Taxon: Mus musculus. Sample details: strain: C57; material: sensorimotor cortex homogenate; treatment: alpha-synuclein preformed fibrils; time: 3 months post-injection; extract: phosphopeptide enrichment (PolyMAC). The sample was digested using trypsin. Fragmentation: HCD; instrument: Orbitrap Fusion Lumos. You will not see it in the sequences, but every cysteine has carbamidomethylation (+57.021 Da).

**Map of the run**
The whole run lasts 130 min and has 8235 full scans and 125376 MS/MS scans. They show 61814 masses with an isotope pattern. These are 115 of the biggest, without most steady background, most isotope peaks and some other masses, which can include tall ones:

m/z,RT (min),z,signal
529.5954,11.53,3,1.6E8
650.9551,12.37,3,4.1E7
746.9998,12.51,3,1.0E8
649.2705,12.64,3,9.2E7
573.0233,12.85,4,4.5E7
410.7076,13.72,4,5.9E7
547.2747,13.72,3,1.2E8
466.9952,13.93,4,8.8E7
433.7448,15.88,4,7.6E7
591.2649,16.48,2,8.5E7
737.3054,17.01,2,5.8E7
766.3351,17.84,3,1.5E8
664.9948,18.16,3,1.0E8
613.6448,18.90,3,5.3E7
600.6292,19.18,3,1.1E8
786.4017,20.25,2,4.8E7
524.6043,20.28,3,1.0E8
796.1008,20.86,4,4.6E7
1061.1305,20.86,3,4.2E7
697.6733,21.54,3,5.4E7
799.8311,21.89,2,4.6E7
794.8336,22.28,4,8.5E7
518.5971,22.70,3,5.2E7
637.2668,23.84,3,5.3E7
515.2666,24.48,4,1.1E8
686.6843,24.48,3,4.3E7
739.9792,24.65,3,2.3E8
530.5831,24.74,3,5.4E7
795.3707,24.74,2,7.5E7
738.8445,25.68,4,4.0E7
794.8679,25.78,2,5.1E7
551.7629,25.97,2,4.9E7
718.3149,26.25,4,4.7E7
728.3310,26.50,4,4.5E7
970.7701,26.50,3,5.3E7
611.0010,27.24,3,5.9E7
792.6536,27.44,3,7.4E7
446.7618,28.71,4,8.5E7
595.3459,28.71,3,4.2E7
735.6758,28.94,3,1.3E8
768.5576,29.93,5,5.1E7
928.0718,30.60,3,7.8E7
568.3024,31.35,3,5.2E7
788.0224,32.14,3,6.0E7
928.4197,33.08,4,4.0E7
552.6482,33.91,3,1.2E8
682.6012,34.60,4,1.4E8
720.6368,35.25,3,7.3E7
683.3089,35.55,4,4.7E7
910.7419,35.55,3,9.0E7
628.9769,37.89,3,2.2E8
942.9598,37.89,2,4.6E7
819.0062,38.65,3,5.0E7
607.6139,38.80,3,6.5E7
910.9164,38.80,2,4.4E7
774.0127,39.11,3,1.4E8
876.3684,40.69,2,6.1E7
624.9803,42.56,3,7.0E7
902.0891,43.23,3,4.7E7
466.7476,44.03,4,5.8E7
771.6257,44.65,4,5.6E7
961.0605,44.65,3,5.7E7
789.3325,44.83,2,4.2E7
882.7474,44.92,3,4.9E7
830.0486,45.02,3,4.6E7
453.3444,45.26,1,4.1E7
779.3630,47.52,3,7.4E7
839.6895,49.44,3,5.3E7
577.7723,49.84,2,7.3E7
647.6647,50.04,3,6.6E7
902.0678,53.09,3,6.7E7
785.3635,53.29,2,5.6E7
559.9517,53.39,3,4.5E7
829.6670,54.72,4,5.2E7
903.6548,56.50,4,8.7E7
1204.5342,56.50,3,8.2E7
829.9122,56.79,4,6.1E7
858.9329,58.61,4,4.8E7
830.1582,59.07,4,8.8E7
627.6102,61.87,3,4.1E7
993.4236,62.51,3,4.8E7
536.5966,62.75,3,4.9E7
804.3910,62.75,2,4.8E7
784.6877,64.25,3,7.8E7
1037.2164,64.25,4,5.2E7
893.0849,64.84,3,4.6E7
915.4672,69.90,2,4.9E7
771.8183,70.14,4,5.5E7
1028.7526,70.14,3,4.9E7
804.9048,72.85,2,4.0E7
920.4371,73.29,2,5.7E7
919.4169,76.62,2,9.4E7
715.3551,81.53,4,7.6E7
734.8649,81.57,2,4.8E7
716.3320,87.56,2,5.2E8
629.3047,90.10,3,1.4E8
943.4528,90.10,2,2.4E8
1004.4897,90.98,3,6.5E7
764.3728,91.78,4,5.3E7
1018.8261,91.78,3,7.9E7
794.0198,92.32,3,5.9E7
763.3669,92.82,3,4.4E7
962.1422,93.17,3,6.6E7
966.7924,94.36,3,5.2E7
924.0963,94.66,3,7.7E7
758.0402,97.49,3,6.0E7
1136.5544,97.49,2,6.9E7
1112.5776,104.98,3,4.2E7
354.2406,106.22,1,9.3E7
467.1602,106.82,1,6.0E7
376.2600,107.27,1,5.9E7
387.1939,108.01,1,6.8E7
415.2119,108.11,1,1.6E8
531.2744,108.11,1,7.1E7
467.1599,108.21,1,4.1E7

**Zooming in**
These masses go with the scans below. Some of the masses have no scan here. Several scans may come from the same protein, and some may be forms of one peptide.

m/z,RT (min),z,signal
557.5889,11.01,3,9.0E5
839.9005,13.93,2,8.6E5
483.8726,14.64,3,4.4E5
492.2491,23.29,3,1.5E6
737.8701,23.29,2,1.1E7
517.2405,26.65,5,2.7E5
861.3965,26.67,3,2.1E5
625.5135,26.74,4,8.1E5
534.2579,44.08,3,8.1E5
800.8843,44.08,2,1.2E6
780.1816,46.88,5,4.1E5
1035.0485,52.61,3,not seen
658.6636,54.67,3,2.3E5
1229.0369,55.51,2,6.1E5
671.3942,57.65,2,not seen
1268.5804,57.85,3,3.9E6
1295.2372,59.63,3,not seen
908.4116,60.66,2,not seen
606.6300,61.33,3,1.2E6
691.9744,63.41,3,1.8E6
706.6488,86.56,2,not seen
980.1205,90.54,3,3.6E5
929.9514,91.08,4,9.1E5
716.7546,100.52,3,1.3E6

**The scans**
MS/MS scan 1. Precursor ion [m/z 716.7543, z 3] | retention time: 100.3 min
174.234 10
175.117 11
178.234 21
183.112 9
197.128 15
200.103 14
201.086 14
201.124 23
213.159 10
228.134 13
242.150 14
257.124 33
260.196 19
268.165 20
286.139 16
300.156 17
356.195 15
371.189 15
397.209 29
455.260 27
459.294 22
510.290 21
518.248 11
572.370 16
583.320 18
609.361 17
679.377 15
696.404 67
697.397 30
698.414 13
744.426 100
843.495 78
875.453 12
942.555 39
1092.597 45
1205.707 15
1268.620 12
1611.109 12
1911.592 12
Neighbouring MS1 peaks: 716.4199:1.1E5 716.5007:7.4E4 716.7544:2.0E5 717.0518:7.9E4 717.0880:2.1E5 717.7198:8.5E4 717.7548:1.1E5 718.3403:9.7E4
Peptide matches: not identified
Part of the spectrum fits: AGQVVQIPVAEIVVGDIAQIK, charge 3, m/z 716.42; its peaks: 257.124 b3, 260.196 y2, 356.195 b4, 455.260 b5, 459.294 y4, 583.320 b6, 696.404 b7, 744.426 y7, 843.495 y8, 1092.597 b11

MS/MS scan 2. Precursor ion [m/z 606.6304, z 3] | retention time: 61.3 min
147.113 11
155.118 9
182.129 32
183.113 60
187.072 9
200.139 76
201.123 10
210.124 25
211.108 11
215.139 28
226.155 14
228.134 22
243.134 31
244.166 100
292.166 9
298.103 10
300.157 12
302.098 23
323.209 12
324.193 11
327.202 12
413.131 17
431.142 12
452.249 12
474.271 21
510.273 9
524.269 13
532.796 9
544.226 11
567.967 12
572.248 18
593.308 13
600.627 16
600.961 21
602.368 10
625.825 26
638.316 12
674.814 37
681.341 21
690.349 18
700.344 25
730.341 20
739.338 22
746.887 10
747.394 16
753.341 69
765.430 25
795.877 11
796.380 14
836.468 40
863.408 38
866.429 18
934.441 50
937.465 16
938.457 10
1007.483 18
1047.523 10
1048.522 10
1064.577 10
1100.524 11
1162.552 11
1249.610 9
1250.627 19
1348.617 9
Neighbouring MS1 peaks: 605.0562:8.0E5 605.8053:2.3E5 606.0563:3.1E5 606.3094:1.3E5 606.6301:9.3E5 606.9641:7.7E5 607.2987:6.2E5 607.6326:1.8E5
Peptide matches:
- QVLEGEDIAYKFT(ph)PK 99%
Protein: Lamin-B2 (Lmnb2, P21619)
Identified fragments: 244.166 y2, 200.139 a2, 753.341 b7-H2O, 934.441 y7, 836.468 y7-H3PO4, 863.408 y6, 674.814 y11^2+, 243.134 int LE, 215.139 int LE-CO, 625.825 y11-H3PO4^2+, 210.124 b2-H2O, 700.344 y5, 765.430 y6-H3PO4, 302.098 int GED, 228.134 b2, 739.338 y12^2+, 600.961 prec-H2O^3+ 13C, 474.271 y4-H3PO4, 866.429 b8-H2O, 572.248 y4, 690.349 y12-H3PO4^2+, 600.627 prec-H2O^3+, 937.465 b9-H2O, 747.394 y13-H3PO4^2+ 13C, 796.380 y13^2+ 13C, 226.155 y2-H2O, 524.269 y8^2+, 323.209 b3-H2O, 431.142 int EGED, 452.249 b4-H2O, 300.157 int LEG, 638.316 b6-H2O, 327.202 y3-H3PO4, 1100.524 b10-H2O, 795.877 y13^2+, 147.113 y1, 324.193 b3-NH3, 1162.552 y9, 211.108 b2-NH3, 1048.522 y8 13C, 938.457 b9-NH3, 1047.523 y8, 602.368 y5-H3PO4, 746.887 y13-H3PO4^2+, 1064.577 y9-H3PO4, 292.166 int YK, 1348.617 y11, 187.072 int EG, 510.273 int AYKF, 532.796 y9-H3PO4^2+

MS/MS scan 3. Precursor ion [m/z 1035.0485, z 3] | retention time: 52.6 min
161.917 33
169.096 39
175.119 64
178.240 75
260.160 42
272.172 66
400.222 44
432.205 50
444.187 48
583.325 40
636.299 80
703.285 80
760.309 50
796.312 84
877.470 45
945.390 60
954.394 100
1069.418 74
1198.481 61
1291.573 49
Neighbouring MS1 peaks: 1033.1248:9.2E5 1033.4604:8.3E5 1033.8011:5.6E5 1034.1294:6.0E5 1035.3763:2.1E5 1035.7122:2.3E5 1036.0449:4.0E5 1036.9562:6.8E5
Peptide matches:
- DGDRVCGPSS(ph)SFGEEDEEDSACGFCPR isolated at M+1 30%
- DGDRVCGPS(ph)SSFGEEDEEDSACGFCPR isolated at M+1 30%
- DGDRVCGPSSS(ph)FGEEDEEDSACGFCPR isolated at M+1 30%
Protein: DDHD domain containing 1 (Ddhd1, F8WIJ5)
Identified fragments (best match): 954.394 y8, 796.312 y6, 703.285 b6, 636.299 y5, 1069.418 y9, 272.172 y2, 175.119 y1, 1198.481 y10, 432.205 y3, 760.309 b7, 444.187 b4

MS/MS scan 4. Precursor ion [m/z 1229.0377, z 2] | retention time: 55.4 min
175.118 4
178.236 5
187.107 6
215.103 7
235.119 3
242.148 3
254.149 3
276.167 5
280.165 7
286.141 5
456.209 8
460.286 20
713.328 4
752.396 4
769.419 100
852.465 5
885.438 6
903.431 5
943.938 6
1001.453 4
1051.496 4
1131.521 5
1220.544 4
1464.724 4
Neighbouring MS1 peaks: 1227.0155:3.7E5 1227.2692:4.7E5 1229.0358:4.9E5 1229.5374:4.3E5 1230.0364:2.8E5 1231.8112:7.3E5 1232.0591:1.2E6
Peptide matches:
- DVATS(ph)PISPTENNTT(ph)PPDALTR 45%
- DVATSPIS(ph)PTENNTT(ph)PPDALTR 20%
- DVAT(ph)SPISPTENNTT(ph)PPDALTR 10%
- something else 25%
Protein: Serine/threonine-protein kinase PAK 1 (Pak1, O88643), if the peptide is right
Identified fragments (best match): 769.419 y7, 460.286 y4, 456.209 b5-H3PO4, 215.103 b2, 187.107 a2, 943.938 y17-NH3^2+, 852.465 y8-H3PO4, 276.167 y2, 286.141 b3, 1051.496 y9, 752.396 y7-NH3, 175.118 y1

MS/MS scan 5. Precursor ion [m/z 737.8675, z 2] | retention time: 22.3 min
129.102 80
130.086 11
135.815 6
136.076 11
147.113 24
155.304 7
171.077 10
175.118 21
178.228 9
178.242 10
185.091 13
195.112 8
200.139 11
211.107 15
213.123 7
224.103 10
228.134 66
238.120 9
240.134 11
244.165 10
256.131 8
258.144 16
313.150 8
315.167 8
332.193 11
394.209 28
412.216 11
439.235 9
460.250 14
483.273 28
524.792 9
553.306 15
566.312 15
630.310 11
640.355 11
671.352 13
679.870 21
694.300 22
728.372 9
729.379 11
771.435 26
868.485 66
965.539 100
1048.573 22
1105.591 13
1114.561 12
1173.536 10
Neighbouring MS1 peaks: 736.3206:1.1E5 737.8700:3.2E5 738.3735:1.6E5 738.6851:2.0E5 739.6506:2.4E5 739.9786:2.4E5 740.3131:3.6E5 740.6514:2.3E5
Peptide matches:
- VQTT(ph)PPPTIQGQK 98%
Protein: AP2-associated protein kinase 1 (Aak1, Q3UHJ0)
Identified fragments: 965.539 y9, 129.102 y1-H2O, 228.134 b2, 868.485 y8, 483.273 y9^2+, 771.435 y7, 147.113 y1, 1048.573 y10-H3PO4, 258.144 y2-NH3, 211.107 b2-NH3, 460.250 y4, 412.216 b4-H3PO4, 332.193 y3, 200.139 a2, 130.086 y1-NH3, 524.792 y10-H3PO4^2+, 195.112 int PP, 315.167 y3-NH3

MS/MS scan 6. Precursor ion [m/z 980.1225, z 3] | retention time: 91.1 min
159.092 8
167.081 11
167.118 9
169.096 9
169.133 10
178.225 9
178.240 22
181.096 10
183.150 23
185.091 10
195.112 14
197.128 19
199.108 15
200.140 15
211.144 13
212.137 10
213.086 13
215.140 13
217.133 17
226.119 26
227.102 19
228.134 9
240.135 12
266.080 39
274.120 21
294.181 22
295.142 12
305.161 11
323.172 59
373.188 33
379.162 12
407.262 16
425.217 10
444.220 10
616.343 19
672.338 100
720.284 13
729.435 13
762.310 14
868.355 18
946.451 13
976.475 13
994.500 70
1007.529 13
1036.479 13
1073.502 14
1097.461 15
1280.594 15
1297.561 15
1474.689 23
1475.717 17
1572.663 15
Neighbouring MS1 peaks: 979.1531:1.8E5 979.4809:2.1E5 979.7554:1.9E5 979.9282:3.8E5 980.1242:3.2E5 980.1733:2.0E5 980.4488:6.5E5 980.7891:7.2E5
Peptide matches:
- RSSAGS(ph)LESNVEFQPFQPPQPPVLCS 35%
- RS(ph)SAGSLESNVEFQPFQPPQPPVLCS 25%
- RSS(ph)AGSLESNVEFQPFQPPQPPVLCS 25%
- RSSAGSLES(ph)NVEFQPFQPPQPPVLCS 5%
Protein: IQ motif and SEC7 domain-containing protein 1 (Iqsec1, Q8R0S2)
Identified fragments (best match): 672.338 y6, 994.500 y9, 323.172 int QPP, 266.080 y2, 373.188 int FQP, 1474.689 b14-H3PO4, 294.181 int PPV, 616.343 int PPQPPV, 868.355 b8, 407.262 int PPVL, 1280.594 b23^2+, 1572.663 b14, 379.162 y3

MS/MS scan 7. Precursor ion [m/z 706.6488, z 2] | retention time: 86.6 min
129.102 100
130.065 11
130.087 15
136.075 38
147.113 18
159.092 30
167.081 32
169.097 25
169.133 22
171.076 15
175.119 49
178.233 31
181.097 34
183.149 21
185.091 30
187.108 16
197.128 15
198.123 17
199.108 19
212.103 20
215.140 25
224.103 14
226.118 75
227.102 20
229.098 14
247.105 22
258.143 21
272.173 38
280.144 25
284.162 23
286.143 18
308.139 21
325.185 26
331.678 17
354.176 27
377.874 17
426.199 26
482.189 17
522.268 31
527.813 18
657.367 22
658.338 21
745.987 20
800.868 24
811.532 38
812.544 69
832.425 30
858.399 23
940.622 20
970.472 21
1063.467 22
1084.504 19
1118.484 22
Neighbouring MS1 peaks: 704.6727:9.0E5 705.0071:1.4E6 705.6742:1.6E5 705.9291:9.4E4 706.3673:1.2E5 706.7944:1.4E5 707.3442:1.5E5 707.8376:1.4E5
Peptide matches: none found

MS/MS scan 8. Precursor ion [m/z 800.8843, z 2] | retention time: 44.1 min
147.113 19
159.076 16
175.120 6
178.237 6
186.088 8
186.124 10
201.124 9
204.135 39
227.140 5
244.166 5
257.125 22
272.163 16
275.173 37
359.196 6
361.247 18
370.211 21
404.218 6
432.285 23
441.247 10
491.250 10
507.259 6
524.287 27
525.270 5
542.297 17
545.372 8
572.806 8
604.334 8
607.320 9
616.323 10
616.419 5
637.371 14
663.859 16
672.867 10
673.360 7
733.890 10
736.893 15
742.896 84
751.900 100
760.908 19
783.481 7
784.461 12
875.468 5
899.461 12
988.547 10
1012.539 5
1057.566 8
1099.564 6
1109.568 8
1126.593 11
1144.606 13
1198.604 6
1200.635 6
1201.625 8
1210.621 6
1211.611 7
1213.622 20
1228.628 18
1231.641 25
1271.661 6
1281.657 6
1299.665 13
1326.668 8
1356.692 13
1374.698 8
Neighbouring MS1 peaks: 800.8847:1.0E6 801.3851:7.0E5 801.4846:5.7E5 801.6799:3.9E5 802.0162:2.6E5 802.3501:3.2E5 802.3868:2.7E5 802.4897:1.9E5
Peptide matches:
- SALSSS(ph)LRDLSEAGK 80%
- SALSS(ph)SLRDLSEAGK 15%
Protein: IQ motif and SEC7 domain-containing protein 1 (Iqsec1, Q8R0S2)
Identified fragments (best match): 751.900 prec-H3PO4^2+, 204.135 y2, 275.173 y3, 1231.641 y12-H3PO4, 147.113 y1, 1228.628 b12-H3PO4, 272.163 b3, 159.076 b2, 1356.692 b14-H3PO4, 1299.665 b13-H3PO4, 1144.606 y11-H3PO4, 899.461 b9-H3PO4, 672.867 y13-H3PO4^2+, 616.323 y12-H3PO4^2+, 186.124 y2-H2O, 988.547 y9, 491.250 y5, 201.124 int LS, 1057.566 y10-H3PO4, 572.806 y11-H3PO4^2+, 604.334 y6, 404.218 y4, 359.196 b4, 1099.564 b11-H3PO4, 244.166 a3, 875.468 y8, 1012.539 b10-H3PO4

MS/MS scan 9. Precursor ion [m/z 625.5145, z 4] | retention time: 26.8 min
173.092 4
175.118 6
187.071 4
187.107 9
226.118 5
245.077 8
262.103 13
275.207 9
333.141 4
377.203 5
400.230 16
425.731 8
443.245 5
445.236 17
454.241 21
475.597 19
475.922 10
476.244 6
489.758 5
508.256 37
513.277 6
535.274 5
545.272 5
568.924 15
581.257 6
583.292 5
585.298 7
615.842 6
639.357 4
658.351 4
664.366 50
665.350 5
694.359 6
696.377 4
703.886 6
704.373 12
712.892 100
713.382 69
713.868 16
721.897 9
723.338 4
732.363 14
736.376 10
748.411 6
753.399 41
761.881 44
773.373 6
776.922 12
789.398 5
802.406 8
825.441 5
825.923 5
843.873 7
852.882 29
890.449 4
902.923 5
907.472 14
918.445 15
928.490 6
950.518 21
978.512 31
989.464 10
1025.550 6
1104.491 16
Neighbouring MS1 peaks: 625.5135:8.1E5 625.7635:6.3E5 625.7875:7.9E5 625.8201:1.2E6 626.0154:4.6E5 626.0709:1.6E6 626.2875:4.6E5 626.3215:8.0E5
Peptide matches: none found
Part of the spectrum fits: KQNDVFGEADQ, charge 2, m/z 625.79; its peaks: 262.103 y2, 333.141 y3, 585.298 b5, 732.363 b6, 989.464 b9, 1104.491 b10

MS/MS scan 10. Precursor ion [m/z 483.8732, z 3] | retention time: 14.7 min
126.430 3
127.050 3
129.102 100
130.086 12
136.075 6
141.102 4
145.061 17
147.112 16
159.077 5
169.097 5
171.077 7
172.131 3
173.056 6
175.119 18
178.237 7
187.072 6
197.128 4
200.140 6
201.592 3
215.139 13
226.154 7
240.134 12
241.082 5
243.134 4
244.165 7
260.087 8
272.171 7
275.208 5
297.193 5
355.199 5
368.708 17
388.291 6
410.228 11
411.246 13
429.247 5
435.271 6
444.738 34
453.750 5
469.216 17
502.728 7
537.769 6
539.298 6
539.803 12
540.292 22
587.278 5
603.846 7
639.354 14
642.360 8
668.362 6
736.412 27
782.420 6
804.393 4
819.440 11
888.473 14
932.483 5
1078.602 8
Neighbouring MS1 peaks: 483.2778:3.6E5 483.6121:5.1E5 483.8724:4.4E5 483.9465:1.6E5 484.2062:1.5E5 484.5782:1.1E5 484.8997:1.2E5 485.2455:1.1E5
Peptide matches:
- SGDGEST(ph)PVEHVR 95%
Protein: Cytoplasmic FMR1-interacting protein 1 (Cyfip1, Q7TMB8)
Identified fragments: 736.412 y6, 540.292 y4, 175.119 y1, 145.061 b2, 368.708 y6^2+, 639.354 y5, 411.246 y3, 819.440 y7-H3PO4, 410.228 y7-H3PO4^2+, 260.087 b3, 502.728 y8^2+, 127.050 b2-H2O

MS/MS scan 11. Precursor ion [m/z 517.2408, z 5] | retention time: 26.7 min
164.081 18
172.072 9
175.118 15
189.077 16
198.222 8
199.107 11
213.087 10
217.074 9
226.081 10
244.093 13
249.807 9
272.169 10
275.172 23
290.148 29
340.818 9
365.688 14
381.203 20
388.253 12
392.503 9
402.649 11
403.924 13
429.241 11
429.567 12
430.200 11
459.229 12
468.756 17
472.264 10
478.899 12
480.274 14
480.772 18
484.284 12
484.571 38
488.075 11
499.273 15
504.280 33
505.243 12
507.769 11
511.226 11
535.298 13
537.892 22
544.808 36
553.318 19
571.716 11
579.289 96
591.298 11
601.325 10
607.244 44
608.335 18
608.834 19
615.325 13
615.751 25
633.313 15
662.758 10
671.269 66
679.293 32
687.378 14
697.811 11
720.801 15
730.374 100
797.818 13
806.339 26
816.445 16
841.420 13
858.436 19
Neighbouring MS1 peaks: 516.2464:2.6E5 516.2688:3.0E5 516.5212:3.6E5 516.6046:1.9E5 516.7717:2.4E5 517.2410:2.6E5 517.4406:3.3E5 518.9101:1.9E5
Peptide matches:
- DNHHQGSHGDGAQVNGIQPEEISR 90%
Protein: General vesicular transport factor p115 (Uso1, Q9Z1Z0)
Identified fragments: 730.374 y6, 671.269 b13^2+, 607.244 b12^2+, 504.280 y4, 806.339 b16^2+, 537.892 b16^3+, 858.436 y7, 633.313 y5, 720.801 b14^2+, 175.118 y1, 365.688 y6^2+, 244.093 int DGA, 841.420 y7-NH3, 797.818 b16-NH3^2+, 571.716 b11^2+, 662.758 b13-NH3^2+

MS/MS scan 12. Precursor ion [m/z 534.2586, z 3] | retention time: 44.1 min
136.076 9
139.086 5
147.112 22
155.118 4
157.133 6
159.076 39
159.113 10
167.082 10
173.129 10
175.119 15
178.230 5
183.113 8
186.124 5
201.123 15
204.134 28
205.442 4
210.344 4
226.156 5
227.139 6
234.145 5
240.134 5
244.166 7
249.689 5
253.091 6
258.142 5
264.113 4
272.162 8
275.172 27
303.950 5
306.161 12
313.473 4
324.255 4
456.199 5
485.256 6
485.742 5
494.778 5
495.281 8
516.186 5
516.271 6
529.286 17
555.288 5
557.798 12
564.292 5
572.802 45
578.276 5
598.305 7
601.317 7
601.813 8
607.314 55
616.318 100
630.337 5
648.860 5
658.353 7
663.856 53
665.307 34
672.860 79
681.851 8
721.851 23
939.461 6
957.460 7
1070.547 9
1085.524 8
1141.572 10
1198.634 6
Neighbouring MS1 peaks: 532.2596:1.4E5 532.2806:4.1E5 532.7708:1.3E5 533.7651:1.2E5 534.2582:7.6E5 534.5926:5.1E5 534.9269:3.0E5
Peptide matches:
- SALSSS(ph)LRDLSEAGK 70%
- SALSSSLRDLS(ph)EAGK 25%
Protein: IQ motif and SEC7 domain-containing protein 1 (Iqsec1, Q8R0S2)
Identified fragments (best match): 616.318 y12-H3PO4^2+, 672.860 y13-H3PO4^2+, 572.802 y11-H3PO4^2+, 159.076 b2, 665.307 y12^2+, 204.134 y2, 275.172 y3, 721.851 y13^2+, 147.112 y1, 529.286 y10-H3PO4^2+, 201.123 int LS, 173.129 int LS-CO, 183.113 int LS-H2O, 272.162 b3, 244.166 a3, 258.142 y3-NH3, 578.276 y10^2+, 186.124 y2-H2O, 494.778 y9^2+

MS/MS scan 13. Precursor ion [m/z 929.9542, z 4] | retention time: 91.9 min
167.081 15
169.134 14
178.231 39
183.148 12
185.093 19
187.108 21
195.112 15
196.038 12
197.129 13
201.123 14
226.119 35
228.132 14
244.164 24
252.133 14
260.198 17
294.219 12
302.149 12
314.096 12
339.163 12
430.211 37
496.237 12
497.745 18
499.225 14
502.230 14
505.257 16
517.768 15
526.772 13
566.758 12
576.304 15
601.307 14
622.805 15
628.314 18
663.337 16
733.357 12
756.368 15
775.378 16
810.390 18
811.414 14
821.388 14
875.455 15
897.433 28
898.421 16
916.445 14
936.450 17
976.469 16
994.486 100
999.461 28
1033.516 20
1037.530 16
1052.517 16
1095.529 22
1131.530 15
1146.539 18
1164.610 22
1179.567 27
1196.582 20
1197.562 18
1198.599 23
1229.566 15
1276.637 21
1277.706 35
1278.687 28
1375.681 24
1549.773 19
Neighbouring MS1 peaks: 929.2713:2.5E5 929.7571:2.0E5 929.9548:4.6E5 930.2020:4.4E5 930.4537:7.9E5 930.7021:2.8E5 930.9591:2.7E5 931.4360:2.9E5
Peptide matches:
- LPEKLGGSAES(ph)LIPGFQPTQGDAFTTPSFSAGTAEK 45%
- LPEKLGGS(ph)AESLIPGFQPTQGDAFTTPSFSAGTAEK 40%
Protein: AP2-associated protein kinase 1 (Aak1, Q3UHJ0)
Identified fragments (best match): 994.486 y10, 430.211 int PGFQ, 1277.706 b13-H3PO4, 897.433 y9, 1179.567 y12-NH3, 1375.681 b13, 1164.610 b12-H3PO4, 1095.529 y11, 1196.582 y12, 810.390 y8, 497.745 y10^2+, 976.469 y10-H2O, 663.337 y7, 505.257 y5, 1131.530 b11-H2O, 576.304 y6, 756.368 b15-H2O^2+, 622.805 b12-H2O^2+, 228.132 int LGG, 566.758 b11-NH3^2+, 302.149 int PGF, 183.148 a2

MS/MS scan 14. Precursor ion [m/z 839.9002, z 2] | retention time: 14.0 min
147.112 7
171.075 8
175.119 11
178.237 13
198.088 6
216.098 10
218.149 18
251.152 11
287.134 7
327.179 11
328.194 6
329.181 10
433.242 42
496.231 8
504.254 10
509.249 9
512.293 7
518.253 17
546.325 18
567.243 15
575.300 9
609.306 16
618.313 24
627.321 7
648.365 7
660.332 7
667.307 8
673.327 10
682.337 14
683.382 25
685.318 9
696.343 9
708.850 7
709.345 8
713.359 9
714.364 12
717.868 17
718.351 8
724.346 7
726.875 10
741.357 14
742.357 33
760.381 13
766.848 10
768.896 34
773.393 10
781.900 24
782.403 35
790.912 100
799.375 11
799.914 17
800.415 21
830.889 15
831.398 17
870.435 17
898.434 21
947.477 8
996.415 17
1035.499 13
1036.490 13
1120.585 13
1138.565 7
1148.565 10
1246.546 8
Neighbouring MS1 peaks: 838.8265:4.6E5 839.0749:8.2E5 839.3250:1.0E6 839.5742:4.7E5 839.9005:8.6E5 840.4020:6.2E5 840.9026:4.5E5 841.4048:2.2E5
Peptide matches:
- RTS(ph)TQENVHLSQAK 55%
- RT(ph)STQENVHLSQAK 25%
- RTST(ph)QENVHLSQAK 15%
Protein: Membrane-bound glycerophospholipid O-acyltransferase 2 (Mboat2, Q8R3I2)
Identified fragments (best match): 790.912 prec-H3PO4^2+, 433.242 y4, 683.382 y6, 618.313 b11-H3PO4^2+, 898.434 b8-H3PO4, 218.149 y2, 546.325 y5, 831.398 prec-NH3^2+, 996.415 b8, 518.253 b9-H3PO4^2+, 717.868 b13-H3PO4^2+, 567.243 b9^2+, 830.889 prec-H2O^2+, 682.337 b12-H3PO4^2+, 1035.499 b9-H3PO4, 799.375 b7-H3PO4, 327.179 b3-H3PO4, 251.152 int HL, 329.181 y3-NH3, 216.098 int SQ, 1148.565 b10-H3PO4, 766.848 b13^2+, 685.318 b6-H3PO4, 667.307 b11^2+, 1246.546 b10, 147.112 y1, 287.134 int SQA, 198.088 int SQ-H2O

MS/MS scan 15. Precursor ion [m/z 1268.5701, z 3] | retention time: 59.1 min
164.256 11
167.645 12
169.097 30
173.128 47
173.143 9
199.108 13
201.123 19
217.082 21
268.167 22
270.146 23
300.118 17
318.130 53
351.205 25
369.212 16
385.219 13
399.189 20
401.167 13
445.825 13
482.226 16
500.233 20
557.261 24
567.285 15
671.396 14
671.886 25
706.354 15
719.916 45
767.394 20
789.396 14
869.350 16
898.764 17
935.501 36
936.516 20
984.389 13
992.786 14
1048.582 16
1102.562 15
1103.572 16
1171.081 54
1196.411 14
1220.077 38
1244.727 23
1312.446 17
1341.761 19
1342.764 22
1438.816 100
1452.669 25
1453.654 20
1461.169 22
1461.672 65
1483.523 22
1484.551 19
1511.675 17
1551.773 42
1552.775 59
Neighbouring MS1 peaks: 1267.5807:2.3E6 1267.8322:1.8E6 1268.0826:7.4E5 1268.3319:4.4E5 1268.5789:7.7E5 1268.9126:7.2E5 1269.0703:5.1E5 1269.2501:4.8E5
Peptide matches:
- TVSETPAVPPVS(ph)EDEDDDDDATPPPVIAPRPEHTK 25%
- TVSETPAVPPVSEDEDDDDDAT(ph)PPPVIAPRPEHTK 15%
- TVS(ph)ETPAVPPVSEDEDDDDDATPPPVIAPRPEHTK 10%
- TVSET(ph)PAVPPVSEDEDDDDDATPPPVIAPRPEHTK 5%
- something else 45%
Protein: a variant or close relative of Serine/threonine-protein kinase PAK 1 (Pak1, O88643), if the peptide is right
Identified fragments (best match): 1438.816 y13, 1461.672 y27-H3PO4^2+ 13C, 318.130 int SET, 173.128 a2, 719.916 y13^2+, 935.501 y8, 1244.727 y11, 270.146 b3-H2O, 1461.169 y27-H3PO4^2+, 268.167 int PAV, 1342.764 y12 13C, 767.394 b8-H2O, 399.189 b4-H2O, 500.233 b5-H2O, 201.123 b2, 1341.761 y12, 300.118 int SET-H2O, 369.212 int TPAV, 1048.582 y9, 671.396 y12^2+, 385.219 y3

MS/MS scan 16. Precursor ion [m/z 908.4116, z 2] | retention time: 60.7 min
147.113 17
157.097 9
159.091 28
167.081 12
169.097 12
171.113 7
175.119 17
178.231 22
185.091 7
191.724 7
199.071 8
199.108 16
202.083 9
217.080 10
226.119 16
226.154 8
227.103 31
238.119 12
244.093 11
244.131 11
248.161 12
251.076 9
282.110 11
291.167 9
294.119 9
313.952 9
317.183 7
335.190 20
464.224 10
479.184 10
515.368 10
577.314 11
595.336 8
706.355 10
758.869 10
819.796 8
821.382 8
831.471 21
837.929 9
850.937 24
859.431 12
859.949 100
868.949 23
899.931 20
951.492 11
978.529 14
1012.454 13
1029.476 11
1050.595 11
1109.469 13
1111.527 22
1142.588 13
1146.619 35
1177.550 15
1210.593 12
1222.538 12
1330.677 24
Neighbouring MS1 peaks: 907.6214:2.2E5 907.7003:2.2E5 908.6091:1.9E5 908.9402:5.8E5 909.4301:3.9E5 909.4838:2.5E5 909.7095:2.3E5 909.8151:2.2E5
Peptide matches:
- NSWDS(ph)PAFSNDVIRK 99%
Protein: IQ motif and SEC7 domain-containing protein 1 (Iqsec1, Q8R0S2)
Identified fragments: 1146.619 y10, 159.091 imm W, 1330.677 y12-H3PO4, 831.471 y7, 147.113 y1, 978.529 y8, 859.431 prec-H3PO4^2+, 515.368 y4, 758.869 y13-H3PO4^2+, 202.083 b2

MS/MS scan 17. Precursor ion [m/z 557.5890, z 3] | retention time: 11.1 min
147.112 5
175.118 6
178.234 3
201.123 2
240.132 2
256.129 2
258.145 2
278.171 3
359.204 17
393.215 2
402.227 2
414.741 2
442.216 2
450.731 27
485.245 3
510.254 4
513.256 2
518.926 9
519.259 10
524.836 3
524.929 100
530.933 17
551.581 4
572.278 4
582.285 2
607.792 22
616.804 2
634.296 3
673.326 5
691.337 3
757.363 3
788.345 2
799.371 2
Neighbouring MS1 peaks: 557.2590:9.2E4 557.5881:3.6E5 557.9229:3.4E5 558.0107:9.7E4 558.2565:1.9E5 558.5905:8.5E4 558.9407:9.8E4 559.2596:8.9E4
Peptide matches:
- RRLETEDTSGS(ph)PSR 95%
Protein: Lamin-B2 (Lmnb2, P21619)
Identified fragments: 524.929 prec-H3PO4^3+, 450.731 b7^2+, 607.792 b11-H3PO4^2+, 359.204 y3, 175.118 y1, 673.326 y7-H3PO4, 572.278 y6-H3PO4, 551.581 prec-H2O^3+, 278.171 b4^2+, 485.245 y5-H3PO4, 393.215 b6^2+, 788.345 y8-H3PO4, 442.216 b7-NH3^2+

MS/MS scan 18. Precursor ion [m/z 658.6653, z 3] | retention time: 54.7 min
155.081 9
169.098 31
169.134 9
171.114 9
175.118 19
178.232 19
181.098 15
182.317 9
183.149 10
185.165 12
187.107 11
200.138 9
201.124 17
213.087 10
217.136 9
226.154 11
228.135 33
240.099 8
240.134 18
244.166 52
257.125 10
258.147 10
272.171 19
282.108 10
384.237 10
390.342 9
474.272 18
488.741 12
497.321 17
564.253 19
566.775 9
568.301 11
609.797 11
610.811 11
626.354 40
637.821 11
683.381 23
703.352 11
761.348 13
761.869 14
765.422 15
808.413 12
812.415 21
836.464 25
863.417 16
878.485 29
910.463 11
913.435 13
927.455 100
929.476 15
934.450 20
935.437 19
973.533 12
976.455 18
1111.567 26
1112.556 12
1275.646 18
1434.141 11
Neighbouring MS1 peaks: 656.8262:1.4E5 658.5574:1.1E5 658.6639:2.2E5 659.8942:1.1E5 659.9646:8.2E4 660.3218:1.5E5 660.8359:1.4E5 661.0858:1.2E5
Against scan 2, the neutral mass is about 156.10 Da heavier. The peaks in common include scan 2's y2, y6 and y7. Shifted by that mass: that scan's b2 to 384.237 (b3 here).
Peptide matches:
- RQVLEGEDIAYKFT(ph)PK 99%
Protein: Lamin-B2 (Lmnb2, P21619)
Identified fragments: 927.455 b8, 244.166 y2, 626.354 b5, 1111.567 b10, 836.464 y7-H3PO4, 683.381 b6, 812.415 b7, 934.450 y7, 474.272 y4-H3PO4, 497.321 b4, 863.417 y6, 765.422 y6-H3PO4, 226.154 y2-H2O, 637.821 b11^2+, 384.237 b3

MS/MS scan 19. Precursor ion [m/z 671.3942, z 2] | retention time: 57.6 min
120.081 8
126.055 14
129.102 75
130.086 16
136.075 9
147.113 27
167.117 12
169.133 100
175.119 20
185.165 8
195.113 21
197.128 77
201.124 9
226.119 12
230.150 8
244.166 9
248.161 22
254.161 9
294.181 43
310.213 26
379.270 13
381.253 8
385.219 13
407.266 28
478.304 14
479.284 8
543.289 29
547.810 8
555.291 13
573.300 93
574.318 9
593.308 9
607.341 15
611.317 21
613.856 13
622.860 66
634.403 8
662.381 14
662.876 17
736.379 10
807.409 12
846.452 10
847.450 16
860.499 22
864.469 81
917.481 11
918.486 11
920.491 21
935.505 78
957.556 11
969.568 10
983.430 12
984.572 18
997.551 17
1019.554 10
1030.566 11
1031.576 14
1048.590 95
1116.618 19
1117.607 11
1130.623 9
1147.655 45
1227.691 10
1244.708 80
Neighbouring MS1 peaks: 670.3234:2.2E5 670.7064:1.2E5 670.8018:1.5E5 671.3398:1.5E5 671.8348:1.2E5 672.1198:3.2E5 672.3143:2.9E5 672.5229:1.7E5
Peptide matches:
- PPVIAPRPEHTK 90%
Protein: Serine/threonine-protein kinase PAK 1 (Pak1, O88643) (or a close relative)
Identified fragments: 169.133 int PV-CO, 1048.590 y9, 864.469 y7, 1244.708 y11, 935.505 y8, 197.128 int PV, 129.102 y1-H2O, 622.860 y11^2+, 1147.655 y10, 294.181 b3, 407.266 b4, 147.113 y1, 310.213 int PVI, 248.161 y2, 195.113 b2, 611.317 y5, 662.876 prec-NH3^2+, 130.086 y1-NH3, 847.450 y7-NH3, 478.304 b5, 662.381 prec-H2O^2+, 613.856 y11-H2O^2+, 379.270 a4, 385.219 y3, 167.117 a2, 918.486 y8-NH3, 957.556 b9, 1227.691 y11-NH3, 846.452 y7-H2O, 254.161 int PR, 593.308 y5-H2O, 1130.623 y10-NH3, 230.150 y2-H2O, 479.284 b9^2+, 547.810 b10^2+, 634.403 int PVIAPR, 381.253 int PVIA

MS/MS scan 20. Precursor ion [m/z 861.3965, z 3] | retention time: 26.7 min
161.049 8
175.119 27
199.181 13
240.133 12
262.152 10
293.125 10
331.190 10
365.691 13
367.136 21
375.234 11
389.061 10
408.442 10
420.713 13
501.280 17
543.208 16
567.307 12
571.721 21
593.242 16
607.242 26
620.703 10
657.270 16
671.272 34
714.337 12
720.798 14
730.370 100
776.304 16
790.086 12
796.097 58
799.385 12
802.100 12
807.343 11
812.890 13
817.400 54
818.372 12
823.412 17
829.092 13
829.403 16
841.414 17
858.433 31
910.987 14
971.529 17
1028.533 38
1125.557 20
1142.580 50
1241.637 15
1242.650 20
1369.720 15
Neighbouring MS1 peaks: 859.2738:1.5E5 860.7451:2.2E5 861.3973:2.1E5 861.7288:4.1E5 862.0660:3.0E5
Same neutral mass as scan 11, at another charge and at about the same time. The peaks in common include scan 11's b11^2+, b12^2+, b13^2+, b14^2+, y1, y6, y6^2+ and y7.
Peptide matches:
- DNHHQGSHGDGAQVNGIQPEEISR 99%
Protein: General vesicular transport factor p115 (Uso1, Q9Z1Z0)
Identified fragments: 730.370 y6, 1142.580 y10, 1028.533 y9, 671.272 b13^2+, 858.433 y7, 175.119 y1, 607.242 b12^2+, 367.136 b3, 571.721 b11^2+, 1242.650 y11 13C, 1125.557 y10-NH3, 841.414 y7-NH3, 971.529 y8, 543.208 b10^2+, 776.304 b7, 1369.720 y12, 1241.637 y11, 720.798 b14^2+, 420.713 y7-H2O^2+, 365.691 y6^2+, 375.234 y3, 262.152 y2

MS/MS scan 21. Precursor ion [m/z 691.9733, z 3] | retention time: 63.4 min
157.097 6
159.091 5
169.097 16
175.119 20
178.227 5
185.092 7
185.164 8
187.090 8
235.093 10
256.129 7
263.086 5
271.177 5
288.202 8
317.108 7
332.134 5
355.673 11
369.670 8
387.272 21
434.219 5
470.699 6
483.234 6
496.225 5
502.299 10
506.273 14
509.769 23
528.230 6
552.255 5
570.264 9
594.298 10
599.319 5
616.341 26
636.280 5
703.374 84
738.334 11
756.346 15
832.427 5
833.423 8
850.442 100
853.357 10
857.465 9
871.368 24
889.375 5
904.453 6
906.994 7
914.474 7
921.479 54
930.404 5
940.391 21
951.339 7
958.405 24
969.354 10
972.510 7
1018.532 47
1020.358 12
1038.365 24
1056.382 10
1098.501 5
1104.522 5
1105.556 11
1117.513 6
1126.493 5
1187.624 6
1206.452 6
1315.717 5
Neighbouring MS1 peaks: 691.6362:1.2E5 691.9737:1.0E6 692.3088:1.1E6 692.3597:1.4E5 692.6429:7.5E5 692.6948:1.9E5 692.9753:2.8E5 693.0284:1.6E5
Peptide matches:
- ETRNS(ph)WDSPAFSNDVIR 60%
- ET(ph)RNSWDSPAFSNDVIR 40%
Protein: IQ motif and SEC7 domain-containing protein 1 (Iqsec1, Q8R0S2)
Identified fragments (best match): 850.442 y7, 703.374 y6, 921.479 y8, 1018.532 y9, 616.341 y5, 871.368 b7-H3PO4, 958.405 b8-H3PO4, 1038.365 b8-H2O, 509.769 y9^2+, 387.272 y3, 175.119 y1, 169.097 int PA, 756.346 b6-H3PO4, 1105.556 y10, 1056.382 b8, 969.354 b7, 502.299 y4, 570.264 b5-H3PO4, 288.202 y2, 256.129 int SPA, 951.339 b7-H2O, 185.092 int SP, 317.108 int SND, 1206.452 b10-H2O, 157.097 int SP-CO, 483.234 b4-H2O, 528.230 b9-H3PO4^2+, 904.453 y8-NH3, 599.319 y5-NH3, 1126.493 b10-H3PO4, 271.177 y2-NH3, 832.427 y7-H2O, 159.091 imm W

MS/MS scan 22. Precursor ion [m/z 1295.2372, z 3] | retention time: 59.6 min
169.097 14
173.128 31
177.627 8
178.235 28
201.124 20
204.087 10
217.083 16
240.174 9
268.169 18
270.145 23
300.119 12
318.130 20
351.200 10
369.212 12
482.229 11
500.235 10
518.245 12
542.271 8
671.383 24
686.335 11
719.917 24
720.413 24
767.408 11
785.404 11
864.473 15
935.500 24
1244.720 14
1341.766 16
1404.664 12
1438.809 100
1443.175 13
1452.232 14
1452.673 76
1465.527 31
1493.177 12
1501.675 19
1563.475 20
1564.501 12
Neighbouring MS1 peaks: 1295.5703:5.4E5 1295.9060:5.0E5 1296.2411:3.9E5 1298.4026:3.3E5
Compared with scan 19, this peptide measures about 2541.92 Da heavier. Recurring here: that scan's y7, y8 and y11.
Peptide matches:
- TVSETPAVPPVS(ph)EDEDDDDDAT(ph)PPPVIAPRPEHTK 90%
Protein: a variant or close relative of Serine/threonine-protein kinase PAK 1 (Pak1, O88643)
Identified fragments: 1438.809 y13, 173.128 a2, 671.383 y12^2+, 935.500 y8, 720.413 y13^2+ 13C, 719.917 y13^2+, 270.145 b3-H2O, 318.130 int SET, 201.124 b2, 217.083 int SE, 1341.766 y12, 864.473 y7, 169.097 int PA, 1244.720 y11, 369.212 int TPAV, 300.119 int SET-H2O, 518.245 b5, 767.408 y6, 686.335 b7, 785.404 b8, 500.235 b5-H2O

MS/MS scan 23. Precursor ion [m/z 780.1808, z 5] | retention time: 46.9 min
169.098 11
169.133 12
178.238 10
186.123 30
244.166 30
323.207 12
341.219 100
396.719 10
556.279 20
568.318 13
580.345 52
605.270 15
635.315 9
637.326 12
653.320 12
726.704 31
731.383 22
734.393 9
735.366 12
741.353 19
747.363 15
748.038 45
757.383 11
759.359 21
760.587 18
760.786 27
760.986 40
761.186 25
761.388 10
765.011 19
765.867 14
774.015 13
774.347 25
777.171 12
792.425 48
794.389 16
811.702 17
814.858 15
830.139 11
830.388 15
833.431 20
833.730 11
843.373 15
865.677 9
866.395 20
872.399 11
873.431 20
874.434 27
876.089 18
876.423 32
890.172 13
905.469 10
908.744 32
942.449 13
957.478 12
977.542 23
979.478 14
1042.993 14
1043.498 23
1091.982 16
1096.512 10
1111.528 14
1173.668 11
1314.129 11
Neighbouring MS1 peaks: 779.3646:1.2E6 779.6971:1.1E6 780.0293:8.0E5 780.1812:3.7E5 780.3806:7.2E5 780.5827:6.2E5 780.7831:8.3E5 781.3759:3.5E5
Peptide matches:
- LSRGS(ph)IDREDGSFQGPTGNQHIYQPVGKPDPAAPPK 45%
- LS(ph)RGSIDREDGSFQGPTGNQHIYQPVGKPDPAAPPK 45%
Protein: Focal adhesion kinase 1 (Ptk2, P34152)
Identified fragments (best match): 341.219 y3, 580.345 y6, 792.425 y8, 760.986 prec-H3PO4^5+ 13C2, 908.744 b24^3+, 244.166 y2, 760.786 prec-H3PO4^5+ 13C, 761.186 prec-H3PO4^5+ 13C3, 774.347 b21^3+ 13C, 1043.498 b20-H3PO4^2+ 13C, 977.542 y10, 556.279 b10-H3PO4^2+, 760.587 prec-H3PO4^5+, 811.702 b22^3+, 1091.982 b20^2+, 794.389 b15-H3PO4^2+, 843.373 b15^2+, 605.270 b10^2+, 814.858 b14^2+, 1042.993 b20-H3PO4^2+, 765.867 b14-H3PO4^2+, 774.015 b21^3+, 323.207 y3-H2O, 1173.668 y12, 396.719 y8^2+

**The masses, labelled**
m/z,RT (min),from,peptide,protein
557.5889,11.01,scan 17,RRLETEDTSGS(ph)PSR,Lmnb2
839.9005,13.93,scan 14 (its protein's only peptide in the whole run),RTS(ph)TQENVHLSQAK (site uncertain),Mboat2 (rests on one peptide)
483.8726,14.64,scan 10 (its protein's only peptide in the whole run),SGDGEST(ph)PVEHVR,Cyfip1 (rests on one peptide)
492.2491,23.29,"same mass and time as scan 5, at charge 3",VQTT(ph)PPPTIQGQK,Aak1
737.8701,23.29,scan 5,VQTT(ph)PPPTIQGQK,Aak1
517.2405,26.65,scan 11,DNHHQGSHGDGAQVNGIQPEEISR,Uso1
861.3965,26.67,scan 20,DNHHQGSHGDGAQVNGIQPEEISR,Uso1
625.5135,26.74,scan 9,unlabelled,-
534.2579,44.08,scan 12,SALSSS(ph)LRDLSEAGK (site uncertain),Iqsec1
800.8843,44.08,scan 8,SALSSS(ph)LRDLSEAGK (site uncertain),Iqsec1
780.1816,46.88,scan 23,LSRGS(ph)IDREDGSFQGPTGNQHIYQPVGKPDPAAPPK (site uncertain),Ptk2
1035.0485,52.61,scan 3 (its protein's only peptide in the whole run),DGDRVCGPSS(ph)SFGEEDEEDSACGFCPR isolated at M+1 (site uncertain),Ddhd1 (rests on one peptide)
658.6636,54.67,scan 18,RQVLEGEDIAYKFT(ph)PK,Lmnb2
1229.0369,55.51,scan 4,DVATS(ph)PISPTENNTT(ph)PPDALTR (only a guess),"Pak1, if the peptide is right"
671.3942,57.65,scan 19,PPVIAPRPEHTK,Pak1 (or a close relative)
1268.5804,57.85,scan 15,TVSETPAVPPVS(ph)EDEDDDDDATPPPVIAPRPEHTK (only a guess),"a variant or close relative of Pak1, if the peptide is right"
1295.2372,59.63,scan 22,TVSETPAVPPVS(ph)EDEDDDDDAT(ph)PPPVIAPRPEHTK,a variant or close relative of Pak1
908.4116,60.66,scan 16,NSWDS(ph)PAFSNDVIRK,Iqsec1
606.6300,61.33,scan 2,QVLEGEDIAYKFT(ph)PK,Lmnb2
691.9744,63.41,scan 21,ETRNS(ph)WDSPAFSNDVIR (site uncertain),Iqsec1
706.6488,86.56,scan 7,unlabelled,-
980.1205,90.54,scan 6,RSSAGS(ph)LESNVEFQPFQPPQPPVLCS (site uncertain),Iqsec1
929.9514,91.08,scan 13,LPEKLGGSAES(ph)LIPGFQPTQGDAFTTPSFSAGTAEK (site uncertain),Aak1
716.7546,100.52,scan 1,unlabelled,-

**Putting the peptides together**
- Scans 2, 17 and 18: 3 peptides of Lamin-B2 (Lmnb2, P21619). These scans cover residues 417-430 and 481-496 of its 596 residues.
- Scans 5 and 13: 2 peptides of AP2-associated protein kinase 1 (Aak1, Q3UHJ0). These scans cover residues 601-613 and 722-757 of its 959 residues.
- Scans 6, 8, 12, 16 and 21: 4 peptides of IQ motif and SEC7 domain-containing protein 1 (Iqsec1, Q8R0S2). These scans cover residues 506-523, 918-932 and 936-961 of its 961 residues.
- Scans 19 and 22: 2 peptides of Serine/threonine-protein kinase PAK 1 (Pak1, O88643) or of its close relatives. Scans 4 and 15 may belong here too.